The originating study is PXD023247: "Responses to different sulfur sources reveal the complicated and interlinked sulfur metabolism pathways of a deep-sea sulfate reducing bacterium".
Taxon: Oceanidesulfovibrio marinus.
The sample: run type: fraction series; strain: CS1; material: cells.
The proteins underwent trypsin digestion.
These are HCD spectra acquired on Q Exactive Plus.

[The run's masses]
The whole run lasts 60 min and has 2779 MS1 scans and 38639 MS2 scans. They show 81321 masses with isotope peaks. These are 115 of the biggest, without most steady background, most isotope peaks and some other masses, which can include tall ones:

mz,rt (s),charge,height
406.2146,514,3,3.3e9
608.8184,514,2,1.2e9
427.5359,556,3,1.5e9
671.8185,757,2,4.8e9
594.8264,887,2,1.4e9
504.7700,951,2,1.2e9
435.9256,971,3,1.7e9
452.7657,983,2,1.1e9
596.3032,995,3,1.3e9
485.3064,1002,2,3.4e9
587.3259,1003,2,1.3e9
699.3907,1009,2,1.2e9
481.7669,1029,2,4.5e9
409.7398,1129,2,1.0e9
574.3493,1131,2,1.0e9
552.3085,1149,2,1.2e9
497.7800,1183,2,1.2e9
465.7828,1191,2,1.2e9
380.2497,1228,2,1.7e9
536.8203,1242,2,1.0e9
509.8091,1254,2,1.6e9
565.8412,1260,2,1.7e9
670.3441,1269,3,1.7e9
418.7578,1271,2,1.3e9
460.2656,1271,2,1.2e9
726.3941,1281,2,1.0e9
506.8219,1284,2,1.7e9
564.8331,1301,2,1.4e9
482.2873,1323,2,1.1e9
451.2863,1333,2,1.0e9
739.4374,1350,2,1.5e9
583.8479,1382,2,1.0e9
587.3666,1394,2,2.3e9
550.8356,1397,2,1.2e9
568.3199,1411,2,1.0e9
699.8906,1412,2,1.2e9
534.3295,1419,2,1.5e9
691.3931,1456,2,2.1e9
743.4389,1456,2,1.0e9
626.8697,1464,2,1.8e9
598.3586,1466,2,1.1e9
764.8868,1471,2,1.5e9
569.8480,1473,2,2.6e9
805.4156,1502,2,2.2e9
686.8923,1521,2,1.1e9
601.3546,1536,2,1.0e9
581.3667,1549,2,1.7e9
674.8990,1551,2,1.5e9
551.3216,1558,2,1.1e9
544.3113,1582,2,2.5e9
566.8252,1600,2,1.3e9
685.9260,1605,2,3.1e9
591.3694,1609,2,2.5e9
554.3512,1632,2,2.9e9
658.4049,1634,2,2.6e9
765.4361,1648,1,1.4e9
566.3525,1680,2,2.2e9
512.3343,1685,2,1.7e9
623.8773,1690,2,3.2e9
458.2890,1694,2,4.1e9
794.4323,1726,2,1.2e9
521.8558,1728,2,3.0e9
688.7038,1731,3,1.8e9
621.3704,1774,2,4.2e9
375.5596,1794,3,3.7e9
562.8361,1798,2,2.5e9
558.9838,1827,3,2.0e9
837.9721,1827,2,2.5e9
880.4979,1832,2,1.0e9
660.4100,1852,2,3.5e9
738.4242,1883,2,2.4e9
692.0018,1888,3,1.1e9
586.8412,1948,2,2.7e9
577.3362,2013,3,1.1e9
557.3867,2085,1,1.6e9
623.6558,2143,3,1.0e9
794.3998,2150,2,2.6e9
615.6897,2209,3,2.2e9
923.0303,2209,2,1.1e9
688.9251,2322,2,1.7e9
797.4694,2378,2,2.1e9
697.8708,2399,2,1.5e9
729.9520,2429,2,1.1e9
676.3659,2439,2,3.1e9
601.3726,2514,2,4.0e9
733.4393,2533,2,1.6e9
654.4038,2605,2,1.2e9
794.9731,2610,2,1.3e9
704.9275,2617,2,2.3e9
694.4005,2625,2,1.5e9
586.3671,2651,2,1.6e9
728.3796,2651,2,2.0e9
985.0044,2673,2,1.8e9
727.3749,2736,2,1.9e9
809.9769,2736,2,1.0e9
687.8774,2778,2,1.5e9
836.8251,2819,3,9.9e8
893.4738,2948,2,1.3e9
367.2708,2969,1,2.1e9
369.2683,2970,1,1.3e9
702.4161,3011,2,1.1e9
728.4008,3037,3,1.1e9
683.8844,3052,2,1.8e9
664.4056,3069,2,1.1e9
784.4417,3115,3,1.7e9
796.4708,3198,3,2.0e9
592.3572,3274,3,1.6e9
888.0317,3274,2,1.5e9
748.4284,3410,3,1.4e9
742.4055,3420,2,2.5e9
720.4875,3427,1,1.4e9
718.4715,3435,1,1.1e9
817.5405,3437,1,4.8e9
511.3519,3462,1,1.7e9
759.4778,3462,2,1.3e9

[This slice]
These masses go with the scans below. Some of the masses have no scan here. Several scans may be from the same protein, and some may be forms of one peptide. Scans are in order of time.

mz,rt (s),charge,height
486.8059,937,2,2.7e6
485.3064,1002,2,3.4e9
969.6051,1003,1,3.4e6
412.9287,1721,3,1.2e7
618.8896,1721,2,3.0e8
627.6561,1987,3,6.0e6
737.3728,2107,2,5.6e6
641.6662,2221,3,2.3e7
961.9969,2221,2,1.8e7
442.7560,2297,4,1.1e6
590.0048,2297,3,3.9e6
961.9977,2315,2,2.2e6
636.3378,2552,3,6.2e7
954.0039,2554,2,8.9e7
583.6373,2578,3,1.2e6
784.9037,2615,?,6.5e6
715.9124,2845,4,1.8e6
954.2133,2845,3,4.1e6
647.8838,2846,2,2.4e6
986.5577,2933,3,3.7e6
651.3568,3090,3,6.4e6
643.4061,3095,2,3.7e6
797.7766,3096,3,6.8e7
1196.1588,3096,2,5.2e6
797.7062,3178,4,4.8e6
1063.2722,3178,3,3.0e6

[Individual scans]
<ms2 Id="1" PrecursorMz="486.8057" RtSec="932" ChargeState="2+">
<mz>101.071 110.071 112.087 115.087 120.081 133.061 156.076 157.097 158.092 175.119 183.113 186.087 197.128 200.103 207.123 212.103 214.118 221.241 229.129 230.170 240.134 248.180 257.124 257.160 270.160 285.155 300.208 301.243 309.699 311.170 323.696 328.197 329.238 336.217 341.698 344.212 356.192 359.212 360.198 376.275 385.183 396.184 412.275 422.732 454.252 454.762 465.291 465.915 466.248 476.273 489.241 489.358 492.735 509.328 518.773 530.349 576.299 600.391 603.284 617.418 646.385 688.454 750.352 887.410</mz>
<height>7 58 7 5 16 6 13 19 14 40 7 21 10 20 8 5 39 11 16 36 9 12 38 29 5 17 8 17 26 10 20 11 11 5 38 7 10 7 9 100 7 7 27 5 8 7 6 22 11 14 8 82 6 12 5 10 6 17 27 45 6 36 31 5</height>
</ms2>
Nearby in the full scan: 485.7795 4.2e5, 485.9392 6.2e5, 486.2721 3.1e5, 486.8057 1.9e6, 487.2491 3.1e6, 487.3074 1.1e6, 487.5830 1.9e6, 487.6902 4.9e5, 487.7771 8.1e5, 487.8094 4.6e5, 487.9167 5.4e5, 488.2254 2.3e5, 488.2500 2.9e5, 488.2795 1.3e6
Matched peaks:
376.275: y1 +K(+229.16)
489.358: y2 +I
617.418: y3 +Q
688.454: y4 +A
157.097: b2 +VG
214.118: b3 +G
285.155: b4 +A
356.192: b5 +A
600.391: y3-NH3
336.217: y4-NH3²⁺
257.160: a4
328.197: a5
186.087: internal-GGA
200.103: internal-GAA
257.124: internal-GGAA
101.071: Imm-Q
230.170: cleaved tag
Likeliest peptide: VGGAAQIK(+229.16) 0.99
Protein: ATP synthase subunit alpha (atpA, A0A6P1ZNI9)

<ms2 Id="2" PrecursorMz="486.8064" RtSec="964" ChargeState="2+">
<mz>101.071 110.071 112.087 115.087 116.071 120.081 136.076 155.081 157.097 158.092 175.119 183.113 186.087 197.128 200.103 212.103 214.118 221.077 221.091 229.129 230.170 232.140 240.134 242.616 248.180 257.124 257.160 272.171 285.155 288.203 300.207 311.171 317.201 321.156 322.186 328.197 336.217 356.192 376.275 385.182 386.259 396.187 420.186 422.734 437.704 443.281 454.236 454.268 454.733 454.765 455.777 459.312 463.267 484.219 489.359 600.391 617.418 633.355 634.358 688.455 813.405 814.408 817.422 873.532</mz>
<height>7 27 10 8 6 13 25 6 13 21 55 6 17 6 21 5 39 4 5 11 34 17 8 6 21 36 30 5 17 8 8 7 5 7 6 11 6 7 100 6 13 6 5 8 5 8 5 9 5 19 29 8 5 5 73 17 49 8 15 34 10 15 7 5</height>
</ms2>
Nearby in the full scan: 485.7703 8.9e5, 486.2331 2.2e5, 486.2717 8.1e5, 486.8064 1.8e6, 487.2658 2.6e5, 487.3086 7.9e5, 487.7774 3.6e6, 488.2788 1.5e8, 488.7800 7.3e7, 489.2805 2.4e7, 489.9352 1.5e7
Same precursor as scan 1. The peaks in common include scan 1's b2, b3, b4, b5, y1, y2, y3 and y4.
Matched peaks:
376.275: y1 +K(+229.16)
489.359: y2 +I
617.418: y3 +Q
688.455: y4 +A
873.532: y7 +GGA
157.097: b2 +VG
214.118: b3 +G
285.155: b4 +A
356.192: b5 +A
600.391: y3-NH3
336.217: y4-NH3²⁺
257.160: a4
328.197: a5
186.087: internal-GGA
200.103: internal-GAA
257.124: internal-GGAA
101.071: Imm-Q
230.170: cleaved tag
Likeliest peptide: VGGAAQIK(+229.16) 0.99
Protein: ATP synthase subunit alpha (atpA, A0A6P1ZNI9)

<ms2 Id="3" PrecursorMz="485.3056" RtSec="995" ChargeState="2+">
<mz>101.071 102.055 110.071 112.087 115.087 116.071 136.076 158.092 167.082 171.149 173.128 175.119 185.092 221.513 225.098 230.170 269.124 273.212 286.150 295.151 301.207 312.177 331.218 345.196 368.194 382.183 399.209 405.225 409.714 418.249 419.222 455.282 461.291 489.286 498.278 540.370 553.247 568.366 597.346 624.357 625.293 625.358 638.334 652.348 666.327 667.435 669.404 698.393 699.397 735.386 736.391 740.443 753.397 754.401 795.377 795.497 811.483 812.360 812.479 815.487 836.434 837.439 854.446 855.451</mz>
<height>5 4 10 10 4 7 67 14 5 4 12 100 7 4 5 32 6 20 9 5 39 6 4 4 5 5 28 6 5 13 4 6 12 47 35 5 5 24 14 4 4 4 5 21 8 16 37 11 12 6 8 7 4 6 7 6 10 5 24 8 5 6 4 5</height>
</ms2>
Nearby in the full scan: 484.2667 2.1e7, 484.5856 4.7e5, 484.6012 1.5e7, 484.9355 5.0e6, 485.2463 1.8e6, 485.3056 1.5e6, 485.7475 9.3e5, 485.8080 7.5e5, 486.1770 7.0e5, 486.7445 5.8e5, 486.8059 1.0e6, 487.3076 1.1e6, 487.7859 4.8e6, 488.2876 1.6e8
Matched peaks:
175.119: y1 +R
669.404: y6
301.207: b1 +(+229.16)-A
455.282: b3 +PG
568.366: b4 +I
667.435: b5 +V
795.497: b6 +Q
158.092: y1-NH3
286.150: y2-NH3
273.212: a1
540.370: a4
101.071: Imm-Q
112.087: Imm-R-NH3
230.170: cleaved tag
Likeliest peptide: (+229.16)-APGIVQR 0.95
Protein: ATP synthase subunit alpha (atpA, A0A6P1ZNI9)
Probably mixed in: (+229.16)-TSAYTTVVSHR, charge 3, m/z 484.27; its peaks: y2 312.177, y3 399.209, b2 418.249, b3 489.286, y4 498.278, y5 597.346, b4 652.348, y6 698.393, b5 753.397, b6 854.446

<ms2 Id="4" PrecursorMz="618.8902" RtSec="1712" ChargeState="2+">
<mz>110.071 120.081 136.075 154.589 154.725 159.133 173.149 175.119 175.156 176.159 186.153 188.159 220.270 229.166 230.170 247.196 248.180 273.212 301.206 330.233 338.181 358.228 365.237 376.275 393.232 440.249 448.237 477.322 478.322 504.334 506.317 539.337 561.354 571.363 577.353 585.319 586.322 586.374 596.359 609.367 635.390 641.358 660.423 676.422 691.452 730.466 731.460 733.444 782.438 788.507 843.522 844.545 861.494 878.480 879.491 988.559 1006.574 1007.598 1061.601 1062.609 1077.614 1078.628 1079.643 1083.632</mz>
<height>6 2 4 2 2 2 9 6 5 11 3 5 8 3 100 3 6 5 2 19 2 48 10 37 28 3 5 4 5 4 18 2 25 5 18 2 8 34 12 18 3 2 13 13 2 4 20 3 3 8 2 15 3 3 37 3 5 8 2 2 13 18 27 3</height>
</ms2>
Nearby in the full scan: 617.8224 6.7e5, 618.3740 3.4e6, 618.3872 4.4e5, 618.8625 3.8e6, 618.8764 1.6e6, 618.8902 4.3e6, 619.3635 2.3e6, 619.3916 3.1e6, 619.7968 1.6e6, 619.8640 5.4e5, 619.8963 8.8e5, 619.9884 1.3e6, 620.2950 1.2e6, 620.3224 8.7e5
Matched peaks:
376.275: y1 +K(+229.16)
504.334: y2 +Q
561.354: y3 +G
660.423: y4 +V
731.460: y5 +A
844.545: y6 +I
393.232: b1 +(+229.16)-Y
506.317: b2 +I
577.353: b3 +A
676.422: b4 +V
733.444: b5 +G
861.494: b6 +Q
365.237: a1
478.322: a2
136.075: Imm-Y
230.170: cleaved tag
Likeliest peptide: (+229.16)-YIAVGQK(+229.16) 0.99
Protein: ATP synthase subunit alpha (atpA, A0A6P1ZNI9)

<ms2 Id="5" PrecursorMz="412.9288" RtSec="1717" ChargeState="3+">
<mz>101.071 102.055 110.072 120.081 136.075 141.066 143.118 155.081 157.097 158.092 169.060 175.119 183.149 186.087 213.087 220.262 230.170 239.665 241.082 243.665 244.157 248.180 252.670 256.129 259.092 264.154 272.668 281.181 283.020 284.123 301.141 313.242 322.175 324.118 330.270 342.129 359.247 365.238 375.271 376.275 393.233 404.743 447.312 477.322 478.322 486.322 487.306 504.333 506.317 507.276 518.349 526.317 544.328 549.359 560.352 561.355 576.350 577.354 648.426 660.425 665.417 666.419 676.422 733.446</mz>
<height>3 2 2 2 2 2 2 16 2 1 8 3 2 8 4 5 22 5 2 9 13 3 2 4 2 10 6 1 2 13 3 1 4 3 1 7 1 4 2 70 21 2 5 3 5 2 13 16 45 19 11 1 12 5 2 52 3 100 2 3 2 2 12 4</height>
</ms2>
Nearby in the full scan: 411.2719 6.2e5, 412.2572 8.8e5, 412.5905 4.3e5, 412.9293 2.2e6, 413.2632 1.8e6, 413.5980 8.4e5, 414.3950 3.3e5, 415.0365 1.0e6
The same neutral mass as scan 4, at another charge and at about the same time. Shared peaks include scan 4's b2, b3, b4, b5, y1, y2, y3 and y4.
Matched peaks:
376.275: y1 +K(+229.16)
504.333: y2 +Q
252.670: y2²⁺
561.355: y3 +G
281.181: y3²⁺
660.425: y4 +V
393.233: b1 +(+229.16)-Y
506.317: b2 +I
577.354: b3 +A
676.422: b4 +V
733.446: b5 +G
359.247: y1-NH3
486.322: y2-H2O
487.306: y2-NH3
244.157: y2-NH3²⁺
544.328: y3-NH3
272.668: y3-NH3²⁺
365.238: a1
478.322: a2
549.359: a3
648.426: a4
157.097: internal-VG
158.092: internal-GQ-CO
186.087: internal-GQ
101.071: Imm-Q
136.075: Imm-Y
230.170: cleaved tag
Likeliest peptide: (+229.16)-YIAVGQK(+229.16) 0.99
Protein: ATP synthase subunit alpha (atpA, A0A6P1ZNI9)

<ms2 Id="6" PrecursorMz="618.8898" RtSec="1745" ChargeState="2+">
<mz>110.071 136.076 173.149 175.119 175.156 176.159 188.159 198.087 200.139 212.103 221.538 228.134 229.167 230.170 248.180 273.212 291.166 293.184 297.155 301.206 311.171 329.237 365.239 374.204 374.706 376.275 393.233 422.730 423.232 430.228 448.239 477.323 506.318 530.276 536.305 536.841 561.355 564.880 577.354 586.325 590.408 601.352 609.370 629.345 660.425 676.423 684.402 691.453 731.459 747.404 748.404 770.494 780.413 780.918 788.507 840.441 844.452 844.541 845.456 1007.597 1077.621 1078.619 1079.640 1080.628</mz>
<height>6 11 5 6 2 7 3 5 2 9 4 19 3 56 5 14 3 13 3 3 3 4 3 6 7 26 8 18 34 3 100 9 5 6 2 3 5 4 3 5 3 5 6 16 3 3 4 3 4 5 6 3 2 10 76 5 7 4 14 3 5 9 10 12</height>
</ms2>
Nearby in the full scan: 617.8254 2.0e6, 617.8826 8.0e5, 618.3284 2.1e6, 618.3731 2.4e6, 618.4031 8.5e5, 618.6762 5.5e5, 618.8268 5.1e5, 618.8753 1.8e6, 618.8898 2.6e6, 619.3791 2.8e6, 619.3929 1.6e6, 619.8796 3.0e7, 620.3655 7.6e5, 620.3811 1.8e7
The same neutral mass as scan 5, in a different charge state and at about the same time. The peaks in common include scan 5's b1, b2, b3, b4, y1, y3 and y4.
Matched peaks:
376.275: y1 +K(+229.16)
561.355: y3 +GQ
660.425: y4 +V
731.459: y5 +A
844.541: y6 +I
393.233: b1 +(+229.16)-Y
506.318: b2 +I
577.354: b3 +A
676.423: b4 +V
365.239: a1
136.076: Imm-Y
230.170: cleaved tag
Likeliest peptide: (+229.16)-YIAVGQK(+229.16) 0.65; else none of these 0.35
Protein: ATP synthase subunit alpha (atpA, A0A6P1ZNI9), if the peptide is right

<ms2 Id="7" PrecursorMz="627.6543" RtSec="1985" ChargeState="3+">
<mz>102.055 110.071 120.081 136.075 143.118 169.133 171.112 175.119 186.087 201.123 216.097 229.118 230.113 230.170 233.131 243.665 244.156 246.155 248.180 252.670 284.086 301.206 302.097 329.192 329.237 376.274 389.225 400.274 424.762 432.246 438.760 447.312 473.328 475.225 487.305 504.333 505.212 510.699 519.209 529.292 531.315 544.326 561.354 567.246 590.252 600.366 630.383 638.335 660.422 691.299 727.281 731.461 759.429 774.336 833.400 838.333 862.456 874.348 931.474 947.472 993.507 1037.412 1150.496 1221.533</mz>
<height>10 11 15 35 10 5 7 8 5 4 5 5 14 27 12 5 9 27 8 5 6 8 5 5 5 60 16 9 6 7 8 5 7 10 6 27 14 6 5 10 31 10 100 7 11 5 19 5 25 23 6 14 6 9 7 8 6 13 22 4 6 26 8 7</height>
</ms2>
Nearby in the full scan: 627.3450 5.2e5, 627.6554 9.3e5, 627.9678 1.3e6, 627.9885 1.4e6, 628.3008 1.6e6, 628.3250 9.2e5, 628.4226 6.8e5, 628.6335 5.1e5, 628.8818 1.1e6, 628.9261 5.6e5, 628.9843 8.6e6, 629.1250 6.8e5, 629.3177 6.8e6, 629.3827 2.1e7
Against scan 4, the neutral mass is about 644.18 Da heavier. Shared peaks include that scan's y1, y2, y3, y4 and y5. Shifted by that mass: scan 4's b1 to 1037.412 (b8 here), b2 to 1150.496 (b9 here), b3 to 1221.533 (b10 here).
Matched peaks:
376.274: y1 +K(+229.16)
504.333: y2 +Q
252.670: y2²⁺
561.354: y3 +G
660.422: y4 +V
731.461: y5 +A
216.097: b2 +NT
567.246: b5 +DVH
727.281: b6 +C(+57.02)
874.348: b7 +F
1037.412: b8 +Y
519.209: b8²⁺
1150.496: b9 +I
1221.533: b10 +A
487.305: y2-NH3
244.156: y2-NH3²⁺
544.326: y3-NH3
510.699: b8-NH3²⁺
143.118: internal-AV-CO
171.112: internal-AV
186.087: internal-GQ
110.071: Imm-H
120.081: Imm-F
136.075: Imm-Y
230.170: cleaved tag
Likeliest peptide: NTDVHC(+57.02)FYIAVGQK(+229.16) 0.99
Protein: ATP synthase subunit alpha (atpA, A0A6P1ZNI9)

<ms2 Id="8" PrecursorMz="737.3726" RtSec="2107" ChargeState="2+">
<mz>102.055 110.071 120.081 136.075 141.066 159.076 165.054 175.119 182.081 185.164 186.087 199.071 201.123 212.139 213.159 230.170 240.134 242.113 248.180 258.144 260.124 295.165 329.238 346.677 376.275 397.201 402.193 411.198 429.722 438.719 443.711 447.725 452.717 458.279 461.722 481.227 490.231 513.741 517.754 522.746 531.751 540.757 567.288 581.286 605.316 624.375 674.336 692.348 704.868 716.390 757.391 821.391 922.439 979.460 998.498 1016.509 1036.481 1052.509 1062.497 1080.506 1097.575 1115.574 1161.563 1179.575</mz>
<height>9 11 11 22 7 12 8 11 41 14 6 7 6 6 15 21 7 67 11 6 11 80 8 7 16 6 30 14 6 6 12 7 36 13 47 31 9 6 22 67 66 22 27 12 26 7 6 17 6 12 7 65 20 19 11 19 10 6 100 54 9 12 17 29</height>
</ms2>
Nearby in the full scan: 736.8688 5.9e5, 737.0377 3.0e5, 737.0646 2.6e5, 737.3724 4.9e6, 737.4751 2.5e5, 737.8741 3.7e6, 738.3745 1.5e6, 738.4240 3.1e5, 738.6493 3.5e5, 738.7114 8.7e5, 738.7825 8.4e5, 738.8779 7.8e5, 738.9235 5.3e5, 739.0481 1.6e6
Matched peaks:
182.081: y1 +Y
295.165: y2 +L
329.238: b1 +(+229.16)-V
458.279: b2 +E
605.316: b3 +M(+15.99)
692.348: b4 +S
821.391: b5 +E
922.439: b6 +T
979.460: b7 +G
1080.506: b8 +T
1179.575: b9 +V
674.336: b4-H2O
757.391: b5-CH4SO
1016.509: b8-CH4SO
1062.497: b8-H2O
1115.574: b9-CH4SO
1161.563: b9-H2O
1052.509: a8
240.134: internal-GTV-H2O
242.113: internal-TGT-H2O
258.144: internal-GTV
260.124: internal-TGT
102.055: Imm-E
136.075: Imm-Y
230.170: cleaved tag
Likeliest peptide: (+229.16)-VEM(+15.99)SETGTVLY 0.99
Protein: ATP synthase subunit alpha (atpA, A0A6P1ZNI9)

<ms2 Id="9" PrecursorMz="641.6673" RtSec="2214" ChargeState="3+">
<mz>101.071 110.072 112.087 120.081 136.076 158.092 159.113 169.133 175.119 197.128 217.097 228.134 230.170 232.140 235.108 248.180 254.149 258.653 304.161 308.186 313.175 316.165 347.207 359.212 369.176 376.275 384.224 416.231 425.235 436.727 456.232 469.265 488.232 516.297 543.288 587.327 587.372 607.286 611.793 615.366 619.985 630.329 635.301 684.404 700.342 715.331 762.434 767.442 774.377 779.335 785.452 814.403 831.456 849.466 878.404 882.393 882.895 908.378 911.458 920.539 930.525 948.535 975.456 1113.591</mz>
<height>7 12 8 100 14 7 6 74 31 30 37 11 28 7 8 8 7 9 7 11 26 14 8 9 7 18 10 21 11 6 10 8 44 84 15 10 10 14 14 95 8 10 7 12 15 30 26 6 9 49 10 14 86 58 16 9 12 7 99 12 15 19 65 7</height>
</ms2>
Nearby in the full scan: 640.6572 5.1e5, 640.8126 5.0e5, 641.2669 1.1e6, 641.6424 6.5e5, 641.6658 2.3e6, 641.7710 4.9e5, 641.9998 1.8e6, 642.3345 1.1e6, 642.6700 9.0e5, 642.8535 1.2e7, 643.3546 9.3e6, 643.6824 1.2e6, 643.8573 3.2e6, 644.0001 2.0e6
Matched peaks:
175.119: y1 +R
232.140: y2 +G
607.286: y5 +EVM(+15.99)
779.335: y7 +GD
878.404: y8 +V
975.456: y9 +P
488.232: y9²⁺
516.297: b3 +(+229.16)-TGQ
615.366: b4 +V
762.434: b5 +F
849.466: b6 +S
948.535: b7 +V
158.092: y1-NH3
543.288: y5-CH4SO
715.331: y7-CH4SO
814.403: y8-CH4SO
911.458: y9-CH4SO
456.232: y9-CH4SO²⁺
831.456: b6-H2O
930.525: b7-H2O
587.372: a4
920.539: a7
169.133: internal-VP-CO
197.128: internal-VP
217.097: internal-FS-H2O
228.134: internal-QV
235.108: internal-FS
254.149: internal-PVG
369.176: internal-PVGD
101.071: Imm-Q
112.087: Imm-R-NH3
120.081: Imm-F
230.170: cleaved tag
Likeliest peptide: (+229.16)-TGQVFSVPVGDEVM(+15.99)GR 0.99
Protein: ATP synthase subunit alpha (atpA, A0A6P1ZNI9)

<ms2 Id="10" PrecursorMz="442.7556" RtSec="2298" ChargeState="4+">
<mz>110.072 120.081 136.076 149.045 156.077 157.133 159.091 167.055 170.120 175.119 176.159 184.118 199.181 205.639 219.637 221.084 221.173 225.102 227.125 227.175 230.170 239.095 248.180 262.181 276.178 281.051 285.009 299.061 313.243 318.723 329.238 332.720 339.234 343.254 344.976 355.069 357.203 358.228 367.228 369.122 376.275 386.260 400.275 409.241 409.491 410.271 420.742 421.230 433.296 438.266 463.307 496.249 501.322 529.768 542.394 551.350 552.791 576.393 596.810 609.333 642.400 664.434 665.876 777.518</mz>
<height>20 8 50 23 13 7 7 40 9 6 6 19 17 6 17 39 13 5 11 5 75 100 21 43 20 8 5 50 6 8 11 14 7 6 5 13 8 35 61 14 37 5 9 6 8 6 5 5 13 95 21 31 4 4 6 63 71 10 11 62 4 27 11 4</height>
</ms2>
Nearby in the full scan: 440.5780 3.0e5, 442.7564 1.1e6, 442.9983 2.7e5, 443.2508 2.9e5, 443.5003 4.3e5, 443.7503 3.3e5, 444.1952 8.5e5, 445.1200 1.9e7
Matched peaks:
376.275: y1 +K(+229.16)
463.307: y2 +S
576.393: y3 +L
357.203: y4²⁺ +D(+21.98)
496.249: y6²⁺ +YD
552.791: y7²⁺ +I
609.333: y8²⁺ +I
665.876: y9²⁺ +L
367.228: b1 +(+229.16)-H
184.118: b1²⁺
438.266: b2 +A
219.637: b2²⁺
551.350: b3 +L
276.178: b3²⁺
664.434: b4 +I
332.720: b4²⁺
777.518: b5 +I
596.810: b8²⁺ +YDD(+21.98)
339.234: a1
410.271: a2
199.181: internal-LI-CO
227.175: internal-LI
110.072: Imm-H
136.076: Imm-Y
230.170: cleaved tag
Likeliest peptide: (+229.16)-HALIIYDDLSK(+229.16) + a sodium ion in place of a proton (+21.982 Da) (site open) 0.90
Protein: ATP synthase subunit alpha (atpA, A0A6P1ZNI9)

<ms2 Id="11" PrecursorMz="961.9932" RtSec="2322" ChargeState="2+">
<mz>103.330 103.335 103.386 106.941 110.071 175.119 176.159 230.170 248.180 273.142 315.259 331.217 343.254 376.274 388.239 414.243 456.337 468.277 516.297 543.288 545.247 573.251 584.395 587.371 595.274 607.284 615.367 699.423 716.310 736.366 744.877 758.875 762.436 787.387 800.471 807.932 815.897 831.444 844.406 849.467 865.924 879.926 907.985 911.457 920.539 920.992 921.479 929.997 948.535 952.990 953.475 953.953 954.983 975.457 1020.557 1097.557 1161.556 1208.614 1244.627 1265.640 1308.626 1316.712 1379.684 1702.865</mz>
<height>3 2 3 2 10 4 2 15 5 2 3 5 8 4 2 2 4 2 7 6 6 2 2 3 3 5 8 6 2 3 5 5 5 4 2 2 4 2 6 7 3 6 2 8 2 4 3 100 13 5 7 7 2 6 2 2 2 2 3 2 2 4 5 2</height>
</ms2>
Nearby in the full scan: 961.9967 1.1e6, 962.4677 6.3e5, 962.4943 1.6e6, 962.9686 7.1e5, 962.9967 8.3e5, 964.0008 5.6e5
The same neutral mass as scan 9, in a different charge state, but 2 min later. The peaks in common include that scan's b3, b4, b5, b6, b7, y1, y5 and y9.
Matched peaks:
175.119: y1 +R
607.284: y5
975.457: y9
1161.556: y11 +SV
1308.626: y12 +F
331.217: b1 +(+229.16)-T
388.239: b2 +G
516.297: b3 +Q
615.367: b4 +V
762.436: b5 +F
849.467: b6 +S
948.535: b7 +V
1316.712: b11
414.243: y4-CH4SO
543.288: y5-CH4SO
911.457: y9-CH4SO
1097.557: y11-CH4SO
1244.627: y12-CH4SO
587.371: a4
920.539: a7
929.997: precursor-CH4SO²⁺
952.990: precursor-H2O²⁺
953.475: precursor-NH3²⁺
230.170: cleaved tag
Likeliest peptide: (+229.16)-TGQVFSVPVGDEVM(+15.99)GR 0.99
Protein: ATP synthase subunit alpha (atpA, A0A6P1ZNI9)

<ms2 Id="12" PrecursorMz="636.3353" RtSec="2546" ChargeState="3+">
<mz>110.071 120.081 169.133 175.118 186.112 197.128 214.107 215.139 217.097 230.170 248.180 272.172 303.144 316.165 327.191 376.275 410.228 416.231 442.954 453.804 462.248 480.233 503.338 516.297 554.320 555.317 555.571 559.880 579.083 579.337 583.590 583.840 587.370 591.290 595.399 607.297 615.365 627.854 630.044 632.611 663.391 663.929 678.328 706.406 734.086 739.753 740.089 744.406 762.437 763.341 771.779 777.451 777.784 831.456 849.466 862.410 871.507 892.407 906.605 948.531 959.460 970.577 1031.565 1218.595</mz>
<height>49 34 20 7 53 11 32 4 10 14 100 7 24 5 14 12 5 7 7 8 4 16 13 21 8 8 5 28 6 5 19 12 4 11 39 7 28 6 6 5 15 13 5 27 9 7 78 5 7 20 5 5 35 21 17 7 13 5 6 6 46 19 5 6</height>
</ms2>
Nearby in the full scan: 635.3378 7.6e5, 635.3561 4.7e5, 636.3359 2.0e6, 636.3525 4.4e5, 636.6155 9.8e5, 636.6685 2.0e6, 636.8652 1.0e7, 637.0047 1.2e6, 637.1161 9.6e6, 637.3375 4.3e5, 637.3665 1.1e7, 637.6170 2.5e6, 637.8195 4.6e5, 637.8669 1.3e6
Compared with scan 11, the neutral mass is about 15.99 Da lighter. The peaks in common include that scan's b3, b4, b5, b6, b7 and y1. Moved by the same mass: scan 11's y5 to 591.290, y9 to 959.460.
Matched peaks:
175.118: y1 +R
462.248: y4 +VMG
591.290: y5 +E
763.341: y7 +GD
862.410: y8 +V
959.460: y9 +P
480.233: y9²⁺
516.297: b3 +(+229.16)-TGQ
615.365: b4 +V
762.437: b5 +F
849.466: b6 +S
948.531: b7 +V
831.456: b6-H2O
587.370: a4
120.081: Imm-F
230.170: cleaved tag
Likeliest peptide: (+229.16)-TGQVFSVPVGDEVMGR 0.99
Protein: ATP synthase subunit alpha (atpA, A0A6P1ZNI9)

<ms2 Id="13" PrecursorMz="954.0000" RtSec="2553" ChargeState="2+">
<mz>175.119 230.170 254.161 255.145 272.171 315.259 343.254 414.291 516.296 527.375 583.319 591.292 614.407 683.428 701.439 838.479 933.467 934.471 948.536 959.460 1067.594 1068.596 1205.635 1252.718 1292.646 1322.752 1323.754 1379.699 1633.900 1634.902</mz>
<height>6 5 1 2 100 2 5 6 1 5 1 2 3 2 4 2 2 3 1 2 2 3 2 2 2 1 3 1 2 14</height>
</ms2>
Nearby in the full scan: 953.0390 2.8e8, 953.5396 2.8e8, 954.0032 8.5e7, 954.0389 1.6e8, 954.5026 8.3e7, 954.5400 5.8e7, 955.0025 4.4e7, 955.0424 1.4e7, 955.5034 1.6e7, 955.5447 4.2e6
Same neutral mass as scan 12, at another charge and at about the same time. Recurring here: scan 12's b3, b7, y1, y5 and y9.
Matched peaks:
175.119: y1 +R
591.292: y5
959.460: y9
516.296: b3 +(+229.16)-TGQ
948.536: b7
230.170: cleaved tag
Likeliest peptide: (+229.16)-TGQVFSVPVGDEVMGR 0.90
Protein: ATP synthase subunit alpha (atpA, A0A6P1ZNI9)
Probably mixed in: (+229.16)-IAISSPGPDLAAPVDPR, charge 2, m/z 953.04; its peaks: y2 272.171, b2 414.291, b3 527.375, y5 583.319, b4 614.407, b5 701.439, y8 838.479, b9 1067.594, b12 1322.752, b15 1633.900

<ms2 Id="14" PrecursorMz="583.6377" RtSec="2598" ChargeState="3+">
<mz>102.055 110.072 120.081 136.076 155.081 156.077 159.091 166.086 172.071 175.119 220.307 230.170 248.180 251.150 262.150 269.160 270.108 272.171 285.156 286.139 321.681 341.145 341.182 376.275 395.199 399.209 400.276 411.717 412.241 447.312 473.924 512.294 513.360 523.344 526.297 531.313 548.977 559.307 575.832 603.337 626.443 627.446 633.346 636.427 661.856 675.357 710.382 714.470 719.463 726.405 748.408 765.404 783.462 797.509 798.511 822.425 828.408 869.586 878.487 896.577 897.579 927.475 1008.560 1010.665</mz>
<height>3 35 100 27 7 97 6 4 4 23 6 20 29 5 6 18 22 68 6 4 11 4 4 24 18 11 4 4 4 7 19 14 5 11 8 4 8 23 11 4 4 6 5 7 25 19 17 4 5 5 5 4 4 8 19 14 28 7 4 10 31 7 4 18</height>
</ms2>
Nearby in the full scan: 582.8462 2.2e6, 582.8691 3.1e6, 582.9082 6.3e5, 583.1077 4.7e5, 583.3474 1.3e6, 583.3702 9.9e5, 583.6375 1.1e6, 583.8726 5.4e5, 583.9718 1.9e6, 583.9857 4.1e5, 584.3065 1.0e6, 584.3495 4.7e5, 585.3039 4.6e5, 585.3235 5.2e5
Matched peaks:
175.119: y1 +R
262.150: y2 +S
399.209: y3 +H
512.294: y4 +L
675.357: y5 +Y
822.425: y6 +F
411.717: y6²⁺
412.241: b2 +(+229.16)-E(-18.01)A
559.307: b3 +F
828.408: b6 +PGD
927.475: b7 +V
531.313: a3
270.108: internal-PGD
110.072: Imm-H
120.081: Imm-F
136.076: Imm-Y
230.170: cleaved tag
Likeliest peptide: (+229.16)-E(-18.01)AFPGDVFYLHSR 0.85; else none of these 0.15
Protein: ATP synthase subunit alpha (atpA, A0A6P1ZNI9)

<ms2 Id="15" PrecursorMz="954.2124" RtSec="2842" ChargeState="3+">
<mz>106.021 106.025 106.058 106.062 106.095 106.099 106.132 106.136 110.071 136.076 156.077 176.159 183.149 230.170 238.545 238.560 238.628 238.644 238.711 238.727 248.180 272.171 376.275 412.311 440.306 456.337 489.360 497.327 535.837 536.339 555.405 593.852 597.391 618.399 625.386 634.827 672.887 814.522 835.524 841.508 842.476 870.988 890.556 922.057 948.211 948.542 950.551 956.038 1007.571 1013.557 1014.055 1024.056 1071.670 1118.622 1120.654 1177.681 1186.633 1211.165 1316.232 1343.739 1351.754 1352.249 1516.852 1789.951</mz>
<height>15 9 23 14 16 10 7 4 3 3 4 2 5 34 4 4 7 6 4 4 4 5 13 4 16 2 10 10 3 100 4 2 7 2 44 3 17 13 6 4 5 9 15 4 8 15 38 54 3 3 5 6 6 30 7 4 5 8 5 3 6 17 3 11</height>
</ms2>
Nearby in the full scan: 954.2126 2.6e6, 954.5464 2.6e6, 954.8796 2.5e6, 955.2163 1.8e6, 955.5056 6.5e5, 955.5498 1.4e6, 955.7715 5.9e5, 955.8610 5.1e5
Matched peaks:
376.275: y1 +K(+229.16)
489.360: y2 +L
618.399: y3 +E
814.522: y5 +PV
1071.670: y7 +TR
536.339: y7²⁺
593.852: y8²⁺ +D
672.887: y10²⁺ +AS
842.476: y13²⁺ +PIE
870.988: y14²⁺ +G
956.038: y16²⁺ +GL
1013.557: y17²⁺ +D
1118.622: y19²⁺ +PI
1211.165: y21²⁺ +GQ
440.306: b2 +(+229.16)-PL
497.327: b3 +G
625.386: b4 +Q
835.524: b6 +PI
950.551: b7 +D
1007.571: b8 +G
1120.654: b9 +L
1177.681: b10 +G
1516.852: b13 +PIE
1789.951: b16 +ASD
1024.056: b18²⁺ +TR
1186.633: b21²⁺ +PVE
412.311: a2
597.391: a4
948.211: precursor-H2O³⁺
948.542: precursor-NH3³⁺
230.170: cleaved tag
1014.055: y17²⁺ M+1
Likeliest peptide: (+229.16)-PLGQPIDGLGPIEASDTRPVELK(+229.16) 0.99
Protein: ATP synthase subunit alpha (atpA, A0A6P1ZNI9)

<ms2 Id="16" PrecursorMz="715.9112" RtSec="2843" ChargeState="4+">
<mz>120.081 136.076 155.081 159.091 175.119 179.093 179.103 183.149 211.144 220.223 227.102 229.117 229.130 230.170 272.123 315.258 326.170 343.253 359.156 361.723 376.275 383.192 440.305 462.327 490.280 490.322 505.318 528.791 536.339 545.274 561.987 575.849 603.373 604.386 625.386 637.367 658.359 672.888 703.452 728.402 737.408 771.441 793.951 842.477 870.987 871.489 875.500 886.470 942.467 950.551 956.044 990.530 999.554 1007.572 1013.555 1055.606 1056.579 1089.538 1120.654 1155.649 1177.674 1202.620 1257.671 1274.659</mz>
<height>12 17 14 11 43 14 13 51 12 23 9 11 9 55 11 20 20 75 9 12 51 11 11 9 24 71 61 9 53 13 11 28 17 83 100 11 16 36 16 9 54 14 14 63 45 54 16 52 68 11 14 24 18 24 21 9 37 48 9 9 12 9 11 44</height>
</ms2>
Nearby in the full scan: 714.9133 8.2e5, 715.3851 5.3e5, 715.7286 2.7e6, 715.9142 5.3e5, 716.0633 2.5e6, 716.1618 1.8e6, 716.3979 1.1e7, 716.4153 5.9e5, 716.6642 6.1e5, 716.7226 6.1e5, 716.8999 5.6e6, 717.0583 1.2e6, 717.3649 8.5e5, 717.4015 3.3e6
The same neutral mass as scan 15, at another charge and at about the same time. Shared peaks include that scan's b10, y1, y7²⁺, y10²⁺, y13²⁺, y14²⁺, y16²⁺ and y17²⁺.
Matched peaks:
376.275: y1 +K(+229.16)
536.339: y7²⁺
637.367: y9²⁺ +SD
672.888: y10²⁺ +A
737.408: y11²⁺ +E
793.951: y12²⁺ +I
842.477: y13²⁺ +P
561.987: y13³⁺
870.987: y14²⁺ +G
956.044: y16²⁺ +GL
1013.555: y17²⁺ +D
440.305: b2 +(+229.16)-PL
625.386: b4 +GQ
950.551: b7 +PID
1007.572: b8 +G
1120.654: b9 +L
1177.674: b10 +G
728.402: y11-H2O²⁺
326.170: internal-PID
383.192: internal-PIDG
230.170: cleaved tag
871.489: y14²⁺ M+1
Likeliest peptide: (+229.16)-PLGQPIDGLGPIEASDTRPVELK(+229.16) 0.95
Protein: ATP synthase subunit alpha (atpA, A0A6P1ZNI9)

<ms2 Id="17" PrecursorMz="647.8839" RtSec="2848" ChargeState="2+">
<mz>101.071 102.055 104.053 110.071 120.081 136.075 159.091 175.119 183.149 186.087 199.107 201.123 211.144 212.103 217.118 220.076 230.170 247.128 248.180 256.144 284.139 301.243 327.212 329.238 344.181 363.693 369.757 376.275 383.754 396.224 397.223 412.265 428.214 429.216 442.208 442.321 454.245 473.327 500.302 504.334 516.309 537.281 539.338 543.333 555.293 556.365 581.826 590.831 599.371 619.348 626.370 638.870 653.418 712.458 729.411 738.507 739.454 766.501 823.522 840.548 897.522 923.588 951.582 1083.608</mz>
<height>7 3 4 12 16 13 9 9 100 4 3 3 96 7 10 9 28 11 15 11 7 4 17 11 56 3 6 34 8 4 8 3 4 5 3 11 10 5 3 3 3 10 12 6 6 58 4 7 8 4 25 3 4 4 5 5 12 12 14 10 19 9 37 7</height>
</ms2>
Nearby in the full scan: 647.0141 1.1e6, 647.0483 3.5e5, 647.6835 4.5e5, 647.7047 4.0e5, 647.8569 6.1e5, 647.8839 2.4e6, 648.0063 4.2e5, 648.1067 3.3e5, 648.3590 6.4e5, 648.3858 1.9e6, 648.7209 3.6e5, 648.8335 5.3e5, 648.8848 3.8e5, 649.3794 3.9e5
Matched peaks:
247.128: y2 +ID
344.181: y3 +P
329.238: b1 +(+229.16)-V
442.321: b2 +I
556.365: b3 +N
653.418: b4 +P
766.501: b5 +L
823.522: b6 +G
951.582: b7 +Q
539.338: b3-NH3
301.243: a1
738.507: a5
923.588: a7
638.870: precursor-H2O²⁺
396.224: internal-PLGQ
101.071: Imm-Q
230.170: cleaved tag
Likeliest peptide: (+229.16)-VINPLGQPID 0.99
Protein: ATP synthase subunit alpha (atpA, A0A6P1ZNI9)

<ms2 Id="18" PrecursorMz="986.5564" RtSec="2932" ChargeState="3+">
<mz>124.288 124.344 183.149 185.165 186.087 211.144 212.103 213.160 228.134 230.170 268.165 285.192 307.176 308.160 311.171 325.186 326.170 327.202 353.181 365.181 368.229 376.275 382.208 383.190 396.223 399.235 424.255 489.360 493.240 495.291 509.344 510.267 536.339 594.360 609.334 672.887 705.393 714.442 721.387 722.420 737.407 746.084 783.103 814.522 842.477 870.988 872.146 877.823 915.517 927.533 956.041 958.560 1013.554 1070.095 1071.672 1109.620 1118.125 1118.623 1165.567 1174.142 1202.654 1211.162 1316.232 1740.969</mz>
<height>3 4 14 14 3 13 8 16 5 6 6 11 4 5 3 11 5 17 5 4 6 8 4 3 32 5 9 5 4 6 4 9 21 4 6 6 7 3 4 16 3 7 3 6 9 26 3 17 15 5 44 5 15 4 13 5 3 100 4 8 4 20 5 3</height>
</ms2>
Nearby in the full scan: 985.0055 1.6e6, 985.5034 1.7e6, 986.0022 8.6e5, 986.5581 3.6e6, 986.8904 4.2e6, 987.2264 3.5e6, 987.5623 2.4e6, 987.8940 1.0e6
Relative to scan 16, this peptide measures about 97.03 Da heavier. The peaks in common include scan 16's y1, y7²⁺, y10²⁺, y11²⁺, y13²⁺, y14²⁺, y16²⁺ and y17²⁺. Moved by the same mass: scan 16's b4 to 722.420 (b7 here).
Matched peaks:
376.275: y1 +K(+229.16)
489.360: y2 +L
814.522: y5 +PVE
1071.672: y7 +TR
536.339: y7²⁺
672.887: y10²⁺ +ASD
737.407: y11²⁺ +E
842.477: y13²⁺ +PI
1740.969: y14 +G
870.988: y14²⁺
927.533: y15²⁺ +L
956.041: y16²⁺ +G
1013.554: y17²⁺ +D
1070.095: y18²⁺ +I
1118.623: y19²⁺ +P
1211.162: y21²⁺ +GQ
1316.232: y23²⁺ +PL
877.823: y23³⁺
213.160: b2 +VI
327.202: b3 +N
424.255: b4 +P
594.360: b6 +LG
722.420: b7 +Q
1109.620: y19-H2O²⁺
1174.142: y20-NH3²⁺
1202.654: y21-NH3²⁺
705.393: b7-NH3
185.165: a2
183.149: internal-PL-CO
186.087: internal-GQ
211.144: internal-PL
212.103: internal-NP
228.134: internal-IN
268.165: internal-PLG
325.186: internal-INP
326.170: internal-PID
382.208: internal-NPLG
383.190: internal-PIDG
396.223: internal-PLGQ
230.170: cleaved tag
Likeliest peptide: VINPLGQPIDGLGPIEASDTRPVELK(+229.16) 0.99
Protein: ATP synthase subunit alpha (atpA, A0A6P1ZNI9)

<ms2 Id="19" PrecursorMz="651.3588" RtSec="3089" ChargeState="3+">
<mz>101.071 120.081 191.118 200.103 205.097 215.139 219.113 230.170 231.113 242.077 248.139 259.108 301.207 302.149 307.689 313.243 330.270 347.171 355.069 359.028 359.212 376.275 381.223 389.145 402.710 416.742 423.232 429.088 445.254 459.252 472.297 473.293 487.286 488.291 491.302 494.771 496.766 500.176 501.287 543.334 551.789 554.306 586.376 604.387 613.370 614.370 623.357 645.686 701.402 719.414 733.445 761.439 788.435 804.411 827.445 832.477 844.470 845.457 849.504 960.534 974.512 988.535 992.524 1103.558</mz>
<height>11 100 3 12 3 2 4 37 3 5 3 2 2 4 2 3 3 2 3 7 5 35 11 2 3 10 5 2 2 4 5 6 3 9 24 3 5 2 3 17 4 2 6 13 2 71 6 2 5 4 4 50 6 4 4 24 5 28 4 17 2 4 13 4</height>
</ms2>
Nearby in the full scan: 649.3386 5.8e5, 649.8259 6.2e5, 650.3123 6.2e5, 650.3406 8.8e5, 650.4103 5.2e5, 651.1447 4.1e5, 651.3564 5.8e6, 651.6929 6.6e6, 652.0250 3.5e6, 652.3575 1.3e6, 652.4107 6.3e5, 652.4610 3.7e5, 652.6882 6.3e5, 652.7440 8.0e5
Matched peaks:
376.275: y1 +K(+229.16)
491.302: y2 +D
604.387: y3 +L
719.414: y4 +D
788.435: y5 +S(-18.01)
845.457: y6 +G
423.232: y6²⁺
992.524: y7 +F
496.766: y7²⁺
359.212: b1 +(+229.16)-E
472.297: b2 +L
543.334: b3 +A
614.370: b4 +A
761.439: b5 +F
832.477: b6 +A
960.534: b7 +Q
473.293: y2-H2O
586.376: y3-H2O
701.402: y4-H2O
827.445: y6-H2O
974.512: y7-H2O
1103.558: y8-NH3
551.789: y8-H2O²⁺
733.445: a5
645.686: precursor-NH3³⁺
191.118: internal-AF-CO
200.103: internal-AQ
205.097: internal-FG
219.113: internal-AF
242.077: internal-GS(-18.01)D
347.171: internal-FAQ
389.145: internal-FGS(-18.01)D
101.071: Imm-Q
120.081: Imm-F
230.170: cleaved tag
Likeliest peptide: (+229.16)-ELAAFAQFGS(-18.01)DLDK(+229.16) 0.55; else (+229.16)-ELAAFAQFGSD(-18.01)LDK(+229.16) 0.35
Protein: ATP synthase subunit alpha (atpA, A0A6P1ZNI9)

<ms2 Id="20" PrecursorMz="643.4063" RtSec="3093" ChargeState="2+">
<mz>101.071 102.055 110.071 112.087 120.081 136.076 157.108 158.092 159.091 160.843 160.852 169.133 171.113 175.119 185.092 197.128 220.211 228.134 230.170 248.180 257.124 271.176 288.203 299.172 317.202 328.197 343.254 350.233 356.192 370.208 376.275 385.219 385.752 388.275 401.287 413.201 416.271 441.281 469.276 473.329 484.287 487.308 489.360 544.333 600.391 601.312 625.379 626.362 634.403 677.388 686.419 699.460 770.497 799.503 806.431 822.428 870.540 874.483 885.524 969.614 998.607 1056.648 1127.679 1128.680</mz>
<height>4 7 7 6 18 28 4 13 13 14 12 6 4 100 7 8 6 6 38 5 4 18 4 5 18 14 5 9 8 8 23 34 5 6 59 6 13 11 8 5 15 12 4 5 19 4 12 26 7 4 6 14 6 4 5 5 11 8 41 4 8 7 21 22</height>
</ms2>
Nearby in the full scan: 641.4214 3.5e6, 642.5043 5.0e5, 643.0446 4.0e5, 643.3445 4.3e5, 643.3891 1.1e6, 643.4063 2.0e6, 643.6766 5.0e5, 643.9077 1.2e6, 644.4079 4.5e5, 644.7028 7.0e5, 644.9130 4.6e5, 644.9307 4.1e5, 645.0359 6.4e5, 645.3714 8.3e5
Matched peaks:
175.119: y1 +R
288.203: y2 +L
401.287: y3 +I
686.419: y6 +VAD
799.503: y7 +L
870.540: y8 +A
969.614: y9 +V
317.202: b1 +(+229.16)-S
416.271: b2 +V
487.308: b3 +A
600.391: b4 +L
699.460: b5 +V
770.497: b6 +A
885.524: b7 +D
998.607: b8 +I
157.108: y1-H2O
158.092: y1-NH3
271.176: y2-NH3
388.275: a2
634.403: precursor-H2O²⁺
171.113: internal-VA
112.087: Imm-R-NH3
230.170: cleaved tag
Likeliest peptide: (+229.16)-SVALVADILR 0.99
Protein: ATP synthase subunit alpha (atpA, A0A6P1ZNI9)

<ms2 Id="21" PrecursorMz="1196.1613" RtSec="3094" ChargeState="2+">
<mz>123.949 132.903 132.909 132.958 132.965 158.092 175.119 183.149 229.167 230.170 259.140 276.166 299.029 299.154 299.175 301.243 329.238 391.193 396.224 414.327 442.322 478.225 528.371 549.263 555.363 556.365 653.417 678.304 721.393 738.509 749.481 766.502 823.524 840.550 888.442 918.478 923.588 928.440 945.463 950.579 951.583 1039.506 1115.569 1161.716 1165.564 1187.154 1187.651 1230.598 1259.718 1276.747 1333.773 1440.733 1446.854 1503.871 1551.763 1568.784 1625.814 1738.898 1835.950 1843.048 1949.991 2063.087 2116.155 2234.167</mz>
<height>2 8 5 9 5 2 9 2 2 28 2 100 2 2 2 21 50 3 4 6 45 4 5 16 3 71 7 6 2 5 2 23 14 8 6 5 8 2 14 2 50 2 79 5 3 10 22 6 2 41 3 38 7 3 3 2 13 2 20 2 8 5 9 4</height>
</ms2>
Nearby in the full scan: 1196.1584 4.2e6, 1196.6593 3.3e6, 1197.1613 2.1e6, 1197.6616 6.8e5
Against scan 17, the neutral mass is about 1096.55 Da heavier. The peaks in common include that scan's b1, b2, b3, b4, b5, b6 and b7. Shifted by that mass: that scan's y3 to 1440.733 (y14 here).
Matched peaks:
175.119: y1 +R
276.166: y2 +T
391.193: y3 +D
478.225: y4 +S
549.263: y5 +A
678.304: y6 +E
888.442: y8 +PI
945.463: y9 +G
1115.569: y11 +GL
1230.598: y12 +D
1440.733: y14 +PI
1568.784: y15 +Q
1625.814: y16 +G
1738.898: y17 +L
1835.950: y18 +P
918.478: y18²⁺
1949.991: y19 +N
2063.087: y20 +I
329.238: b1 +(+229.16)-V
442.322: b2 +I
556.365: b3 +N
653.417: b4 +P
766.502: b5 +L
823.524: b6 +G
951.583: b7 +Q
1161.716: b9 +PI
1276.747: b10 +D
1333.773: b11 +G
1446.854: b12 +L
1503.871: b13 +G
1843.048: b16 +PIE
2116.155: b19 +ASD
158.092: y1-NH3
259.140: y2-NH3
928.440: y9-NH3
1551.763: y15-NH3
749.481: b5-NH3
1259.718: b10-NH3
301.243: a1
414.327: a2
528.371: a3
738.509: a5
923.588: a7
1187.154: precursor-H2O²⁺
1187.651: precursor-NH3²⁺
396.224: internal-PLGQ
230.170: cleaved tag
Likeliest peptide: (+229.16)-VINPLGQPIDGLGPIEASDTR 0.99
Protein: ATP synthase subunit alpha (atpA, A0A6P1ZNI9)

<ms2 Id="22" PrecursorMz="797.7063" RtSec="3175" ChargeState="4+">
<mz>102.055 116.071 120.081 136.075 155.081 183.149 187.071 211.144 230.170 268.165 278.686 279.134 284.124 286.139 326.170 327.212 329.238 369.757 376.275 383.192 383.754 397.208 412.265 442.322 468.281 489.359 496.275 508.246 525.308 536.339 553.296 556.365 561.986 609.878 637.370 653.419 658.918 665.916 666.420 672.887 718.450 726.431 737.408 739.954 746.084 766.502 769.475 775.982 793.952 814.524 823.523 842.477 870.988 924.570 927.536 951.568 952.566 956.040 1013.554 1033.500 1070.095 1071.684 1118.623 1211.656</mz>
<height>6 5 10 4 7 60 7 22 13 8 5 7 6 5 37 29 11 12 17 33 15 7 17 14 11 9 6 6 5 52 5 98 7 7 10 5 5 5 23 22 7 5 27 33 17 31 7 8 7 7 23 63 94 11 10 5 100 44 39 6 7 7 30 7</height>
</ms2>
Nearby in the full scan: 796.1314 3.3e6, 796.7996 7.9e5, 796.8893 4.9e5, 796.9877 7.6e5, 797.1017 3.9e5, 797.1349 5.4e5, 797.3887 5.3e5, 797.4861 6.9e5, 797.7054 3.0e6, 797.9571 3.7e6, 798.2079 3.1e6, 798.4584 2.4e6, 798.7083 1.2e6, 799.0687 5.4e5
Against scan 18, the neutral mass is about 230.15 Da heavier. Shared peaks include scan 18's y11²⁺, y13²⁺, y14²⁺, y15²⁺, y16²⁺, y17²⁺, y18²⁺ and y19²⁺. Shifted by that mass: scan 18's b7 to 952.566.
Matched peaks:
376.275: y1 +K(+229.16)
489.359: y2 +L
814.524: y5 +PVE
536.339: y7²⁺ +TR
637.370: y9²⁺ +SD
672.887: y10²⁺ +A
737.408: y11²⁺ +E
793.952: y12²⁺ +I
842.477: y13²⁺ +P
561.986: y13³⁺
870.988: y14²⁺ +G
927.536: y15²⁺ +L
956.040: y16²⁺ +G
1013.554: y17²⁺ +D
1070.095: y18²⁺ +I
1118.623: y19²⁺ +P
746.084: y19³⁺
1211.656: y21²⁺ +GQ(+0.98)
329.238: b1 +(+229.16)-V
442.322: b2 +I
556.365: b3 +N
653.419: b4 +P
766.502: b5 +L
823.523: b6 +G
952.566: b7 +Q(+0.98)
924.570: a7
155.081: internal-GP
183.149: internal-PL-CO
187.071: internal-GQ(+0.98)
211.144: internal-PL
268.165: internal-PLG
284.124: internal-GQ(+0.98)P
286.139: internal-IDG
326.170: internal-PID
383.192: internal-PIDG
397.208: internal-PLGQ(+0.98)
496.275: internal-PIDGL
553.296: internal-PIDGLG
102.055: Imm-E
230.170: cleaved tag
Likeliest peptide: (+229.16)-VINPLGQ(+0.98)PIDGLGPIEASDTRPVELK(+229.16) 0.99
Protein: ATP synthase subunit alpha (atpA, A0A6P1ZNI9)

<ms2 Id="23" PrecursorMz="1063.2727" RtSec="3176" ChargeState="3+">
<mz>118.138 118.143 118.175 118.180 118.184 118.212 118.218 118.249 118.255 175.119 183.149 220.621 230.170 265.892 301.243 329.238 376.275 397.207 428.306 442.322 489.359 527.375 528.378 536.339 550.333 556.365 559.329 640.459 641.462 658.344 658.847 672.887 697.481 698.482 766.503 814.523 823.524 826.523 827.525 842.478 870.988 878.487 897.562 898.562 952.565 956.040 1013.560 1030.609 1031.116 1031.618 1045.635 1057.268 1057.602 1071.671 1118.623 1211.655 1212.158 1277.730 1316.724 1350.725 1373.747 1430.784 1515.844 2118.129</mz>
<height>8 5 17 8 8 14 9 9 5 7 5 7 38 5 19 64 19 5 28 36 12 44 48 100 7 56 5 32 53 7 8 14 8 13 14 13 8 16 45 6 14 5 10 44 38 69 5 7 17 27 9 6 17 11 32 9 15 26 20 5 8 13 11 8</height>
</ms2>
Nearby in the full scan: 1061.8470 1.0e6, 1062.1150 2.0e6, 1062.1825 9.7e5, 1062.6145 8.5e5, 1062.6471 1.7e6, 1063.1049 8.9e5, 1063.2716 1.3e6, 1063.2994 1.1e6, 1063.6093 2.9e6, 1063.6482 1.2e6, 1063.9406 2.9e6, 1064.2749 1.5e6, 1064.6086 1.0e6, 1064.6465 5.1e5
Same neutral mass as scan 22, at another charge and at about the same time. Recurring here: that scan's y7²⁺, y10²⁺, y13²⁺, y14²⁺, y16²⁺, y17²⁺, y19²⁺ and y21²⁺.
Matched peaks:
376.275: y1 +K(+229.16)
489.359: y2 +L
814.523: y5 +PVE
1071.671: y7 +TR
536.339: y7²⁺
672.887: y10²⁺ +ASD
842.478: y13²⁺ +PIE
870.988: y14²⁺ +G
956.040: y16²⁺ +GL
1013.560: y17²⁺ +D
1118.623: y19²⁺ +PI
1211.655: y21²⁺ +GQ(+0.98)
1316.724: y23²⁺ +PL
1373.747: y24²⁺ +N
329.238: b1 +(+229.16)-V
442.322: b2 +I
556.365: b3 +N
766.503: b5 +PL
823.524: b6 +G
952.565: b7 +Q(+0.98)
1277.730: b10 +PID
301.243: a1
1057.268: precursor-H2O³⁺
1057.602: precursor-NH3³⁺
397.207: internal-PLGQ(+0.98)
230.170: cleaved tag
1212.158: y21²⁺ M+1
Likeliest peptide: (+229.16)-VINPLGQ(+0.98)PIDGLGPIEASDTRPVELK(+229.16) 0.99
Protein: ATP synthase subunit alpha (atpA, A0A6P1ZNI9)

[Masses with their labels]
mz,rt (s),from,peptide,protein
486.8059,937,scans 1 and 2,VGGAAQIK(+229.16),atpA
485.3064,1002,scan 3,(+229.16)-APGIVQR,atpA
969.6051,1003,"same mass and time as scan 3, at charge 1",(+229.16)-APGIVQR,atpA
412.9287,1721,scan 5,(+229.16)-YIAVGQK(+229.16),atpA
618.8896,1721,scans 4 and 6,(+229.16)-YIAVGQK(+229.16),atpA
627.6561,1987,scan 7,NTDVHC(+57.02)FYIAVGQK(+229.16),atpA
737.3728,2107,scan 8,(+229.16)-VEM(+15.99)SETGTVLY,atpA
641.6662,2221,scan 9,(+229.16)-TGQVFSVPVGDEVM(+15.99)GR,atpA
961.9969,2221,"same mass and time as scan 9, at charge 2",(+229.16)-TGQVFSVPVGDEVM(+15.99)GR,atpA
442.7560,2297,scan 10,(+229.16)-HALIIYDDLSK(+229.16) with a sodium ion in place of a proton (+21.982 Da); the site is not settled,atpA
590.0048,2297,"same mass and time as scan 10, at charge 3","(+229.16)-HALIIYDDLSK(+229.16), carrying a sodium ion in place of a proton (+21.982 Da) at an undetermined site",atpA
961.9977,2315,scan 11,(+229.16)-TGQVFSVPVGDEVM(+15.99)GR,atpA
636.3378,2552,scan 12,(+229.16)-TGQVFSVPVGDEVMGR,atpA
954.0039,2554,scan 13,(+229.16)-TGQVFSVPVGDEVMGR,atpA
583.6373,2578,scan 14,(+229.16)-E(-18.01)AFPGDVFYLHSR,atpA
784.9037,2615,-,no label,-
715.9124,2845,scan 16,(+229.16)-PLGQPIDGLGPIEASDTRPVELK(+229.16),atpA
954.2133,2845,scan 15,(+229.16)-PLGQPIDGLGPIEASDTRPVELK(+229.16),atpA
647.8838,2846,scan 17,(+229.16)-VINPLGQPID,atpA
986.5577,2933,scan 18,VINPLGQPIDGLGPIEASDTRPVELK(+229.16),atpA
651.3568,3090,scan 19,(+229.16)-ELAAFAQFGS(-18.01)DLDK(+229.16) (site uncertain),atpA
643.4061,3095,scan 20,(+229.16)-SVALVADILR,atpA
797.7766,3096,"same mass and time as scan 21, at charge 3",(+229.16)-VINPLGQPIDGLGPIEASDTR,atpA
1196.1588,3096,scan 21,(+229.16)-VINPLGQPIDGLGPIEASDTR,atpA
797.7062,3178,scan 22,(+229.16)-VINPLGQ(+0.98)PIDGLGPIEASDTRPVELK(+229.16),atpA
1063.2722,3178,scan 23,(+229.16)-VINPLGQ(+0.98)PIDGLGPIEASDTRPVELK(+229.16),atpA

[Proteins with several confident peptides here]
- Scans 1, 2, 3, 4, 5, 7, 8, 9, 10, 11, 12, 13, 14, 15, 16, 17, 18, 19, 20, 21, 22 and 23: 14 peptides of ATP synthase subunit alpha (atpA, A0A6P1ZNI9). These scans cover residues 23-33, 91-139, 188-201, 204-213, 255-265, 284-296, 366-373 and 391-404 of its 502 residues. Scan 6 may belong here too.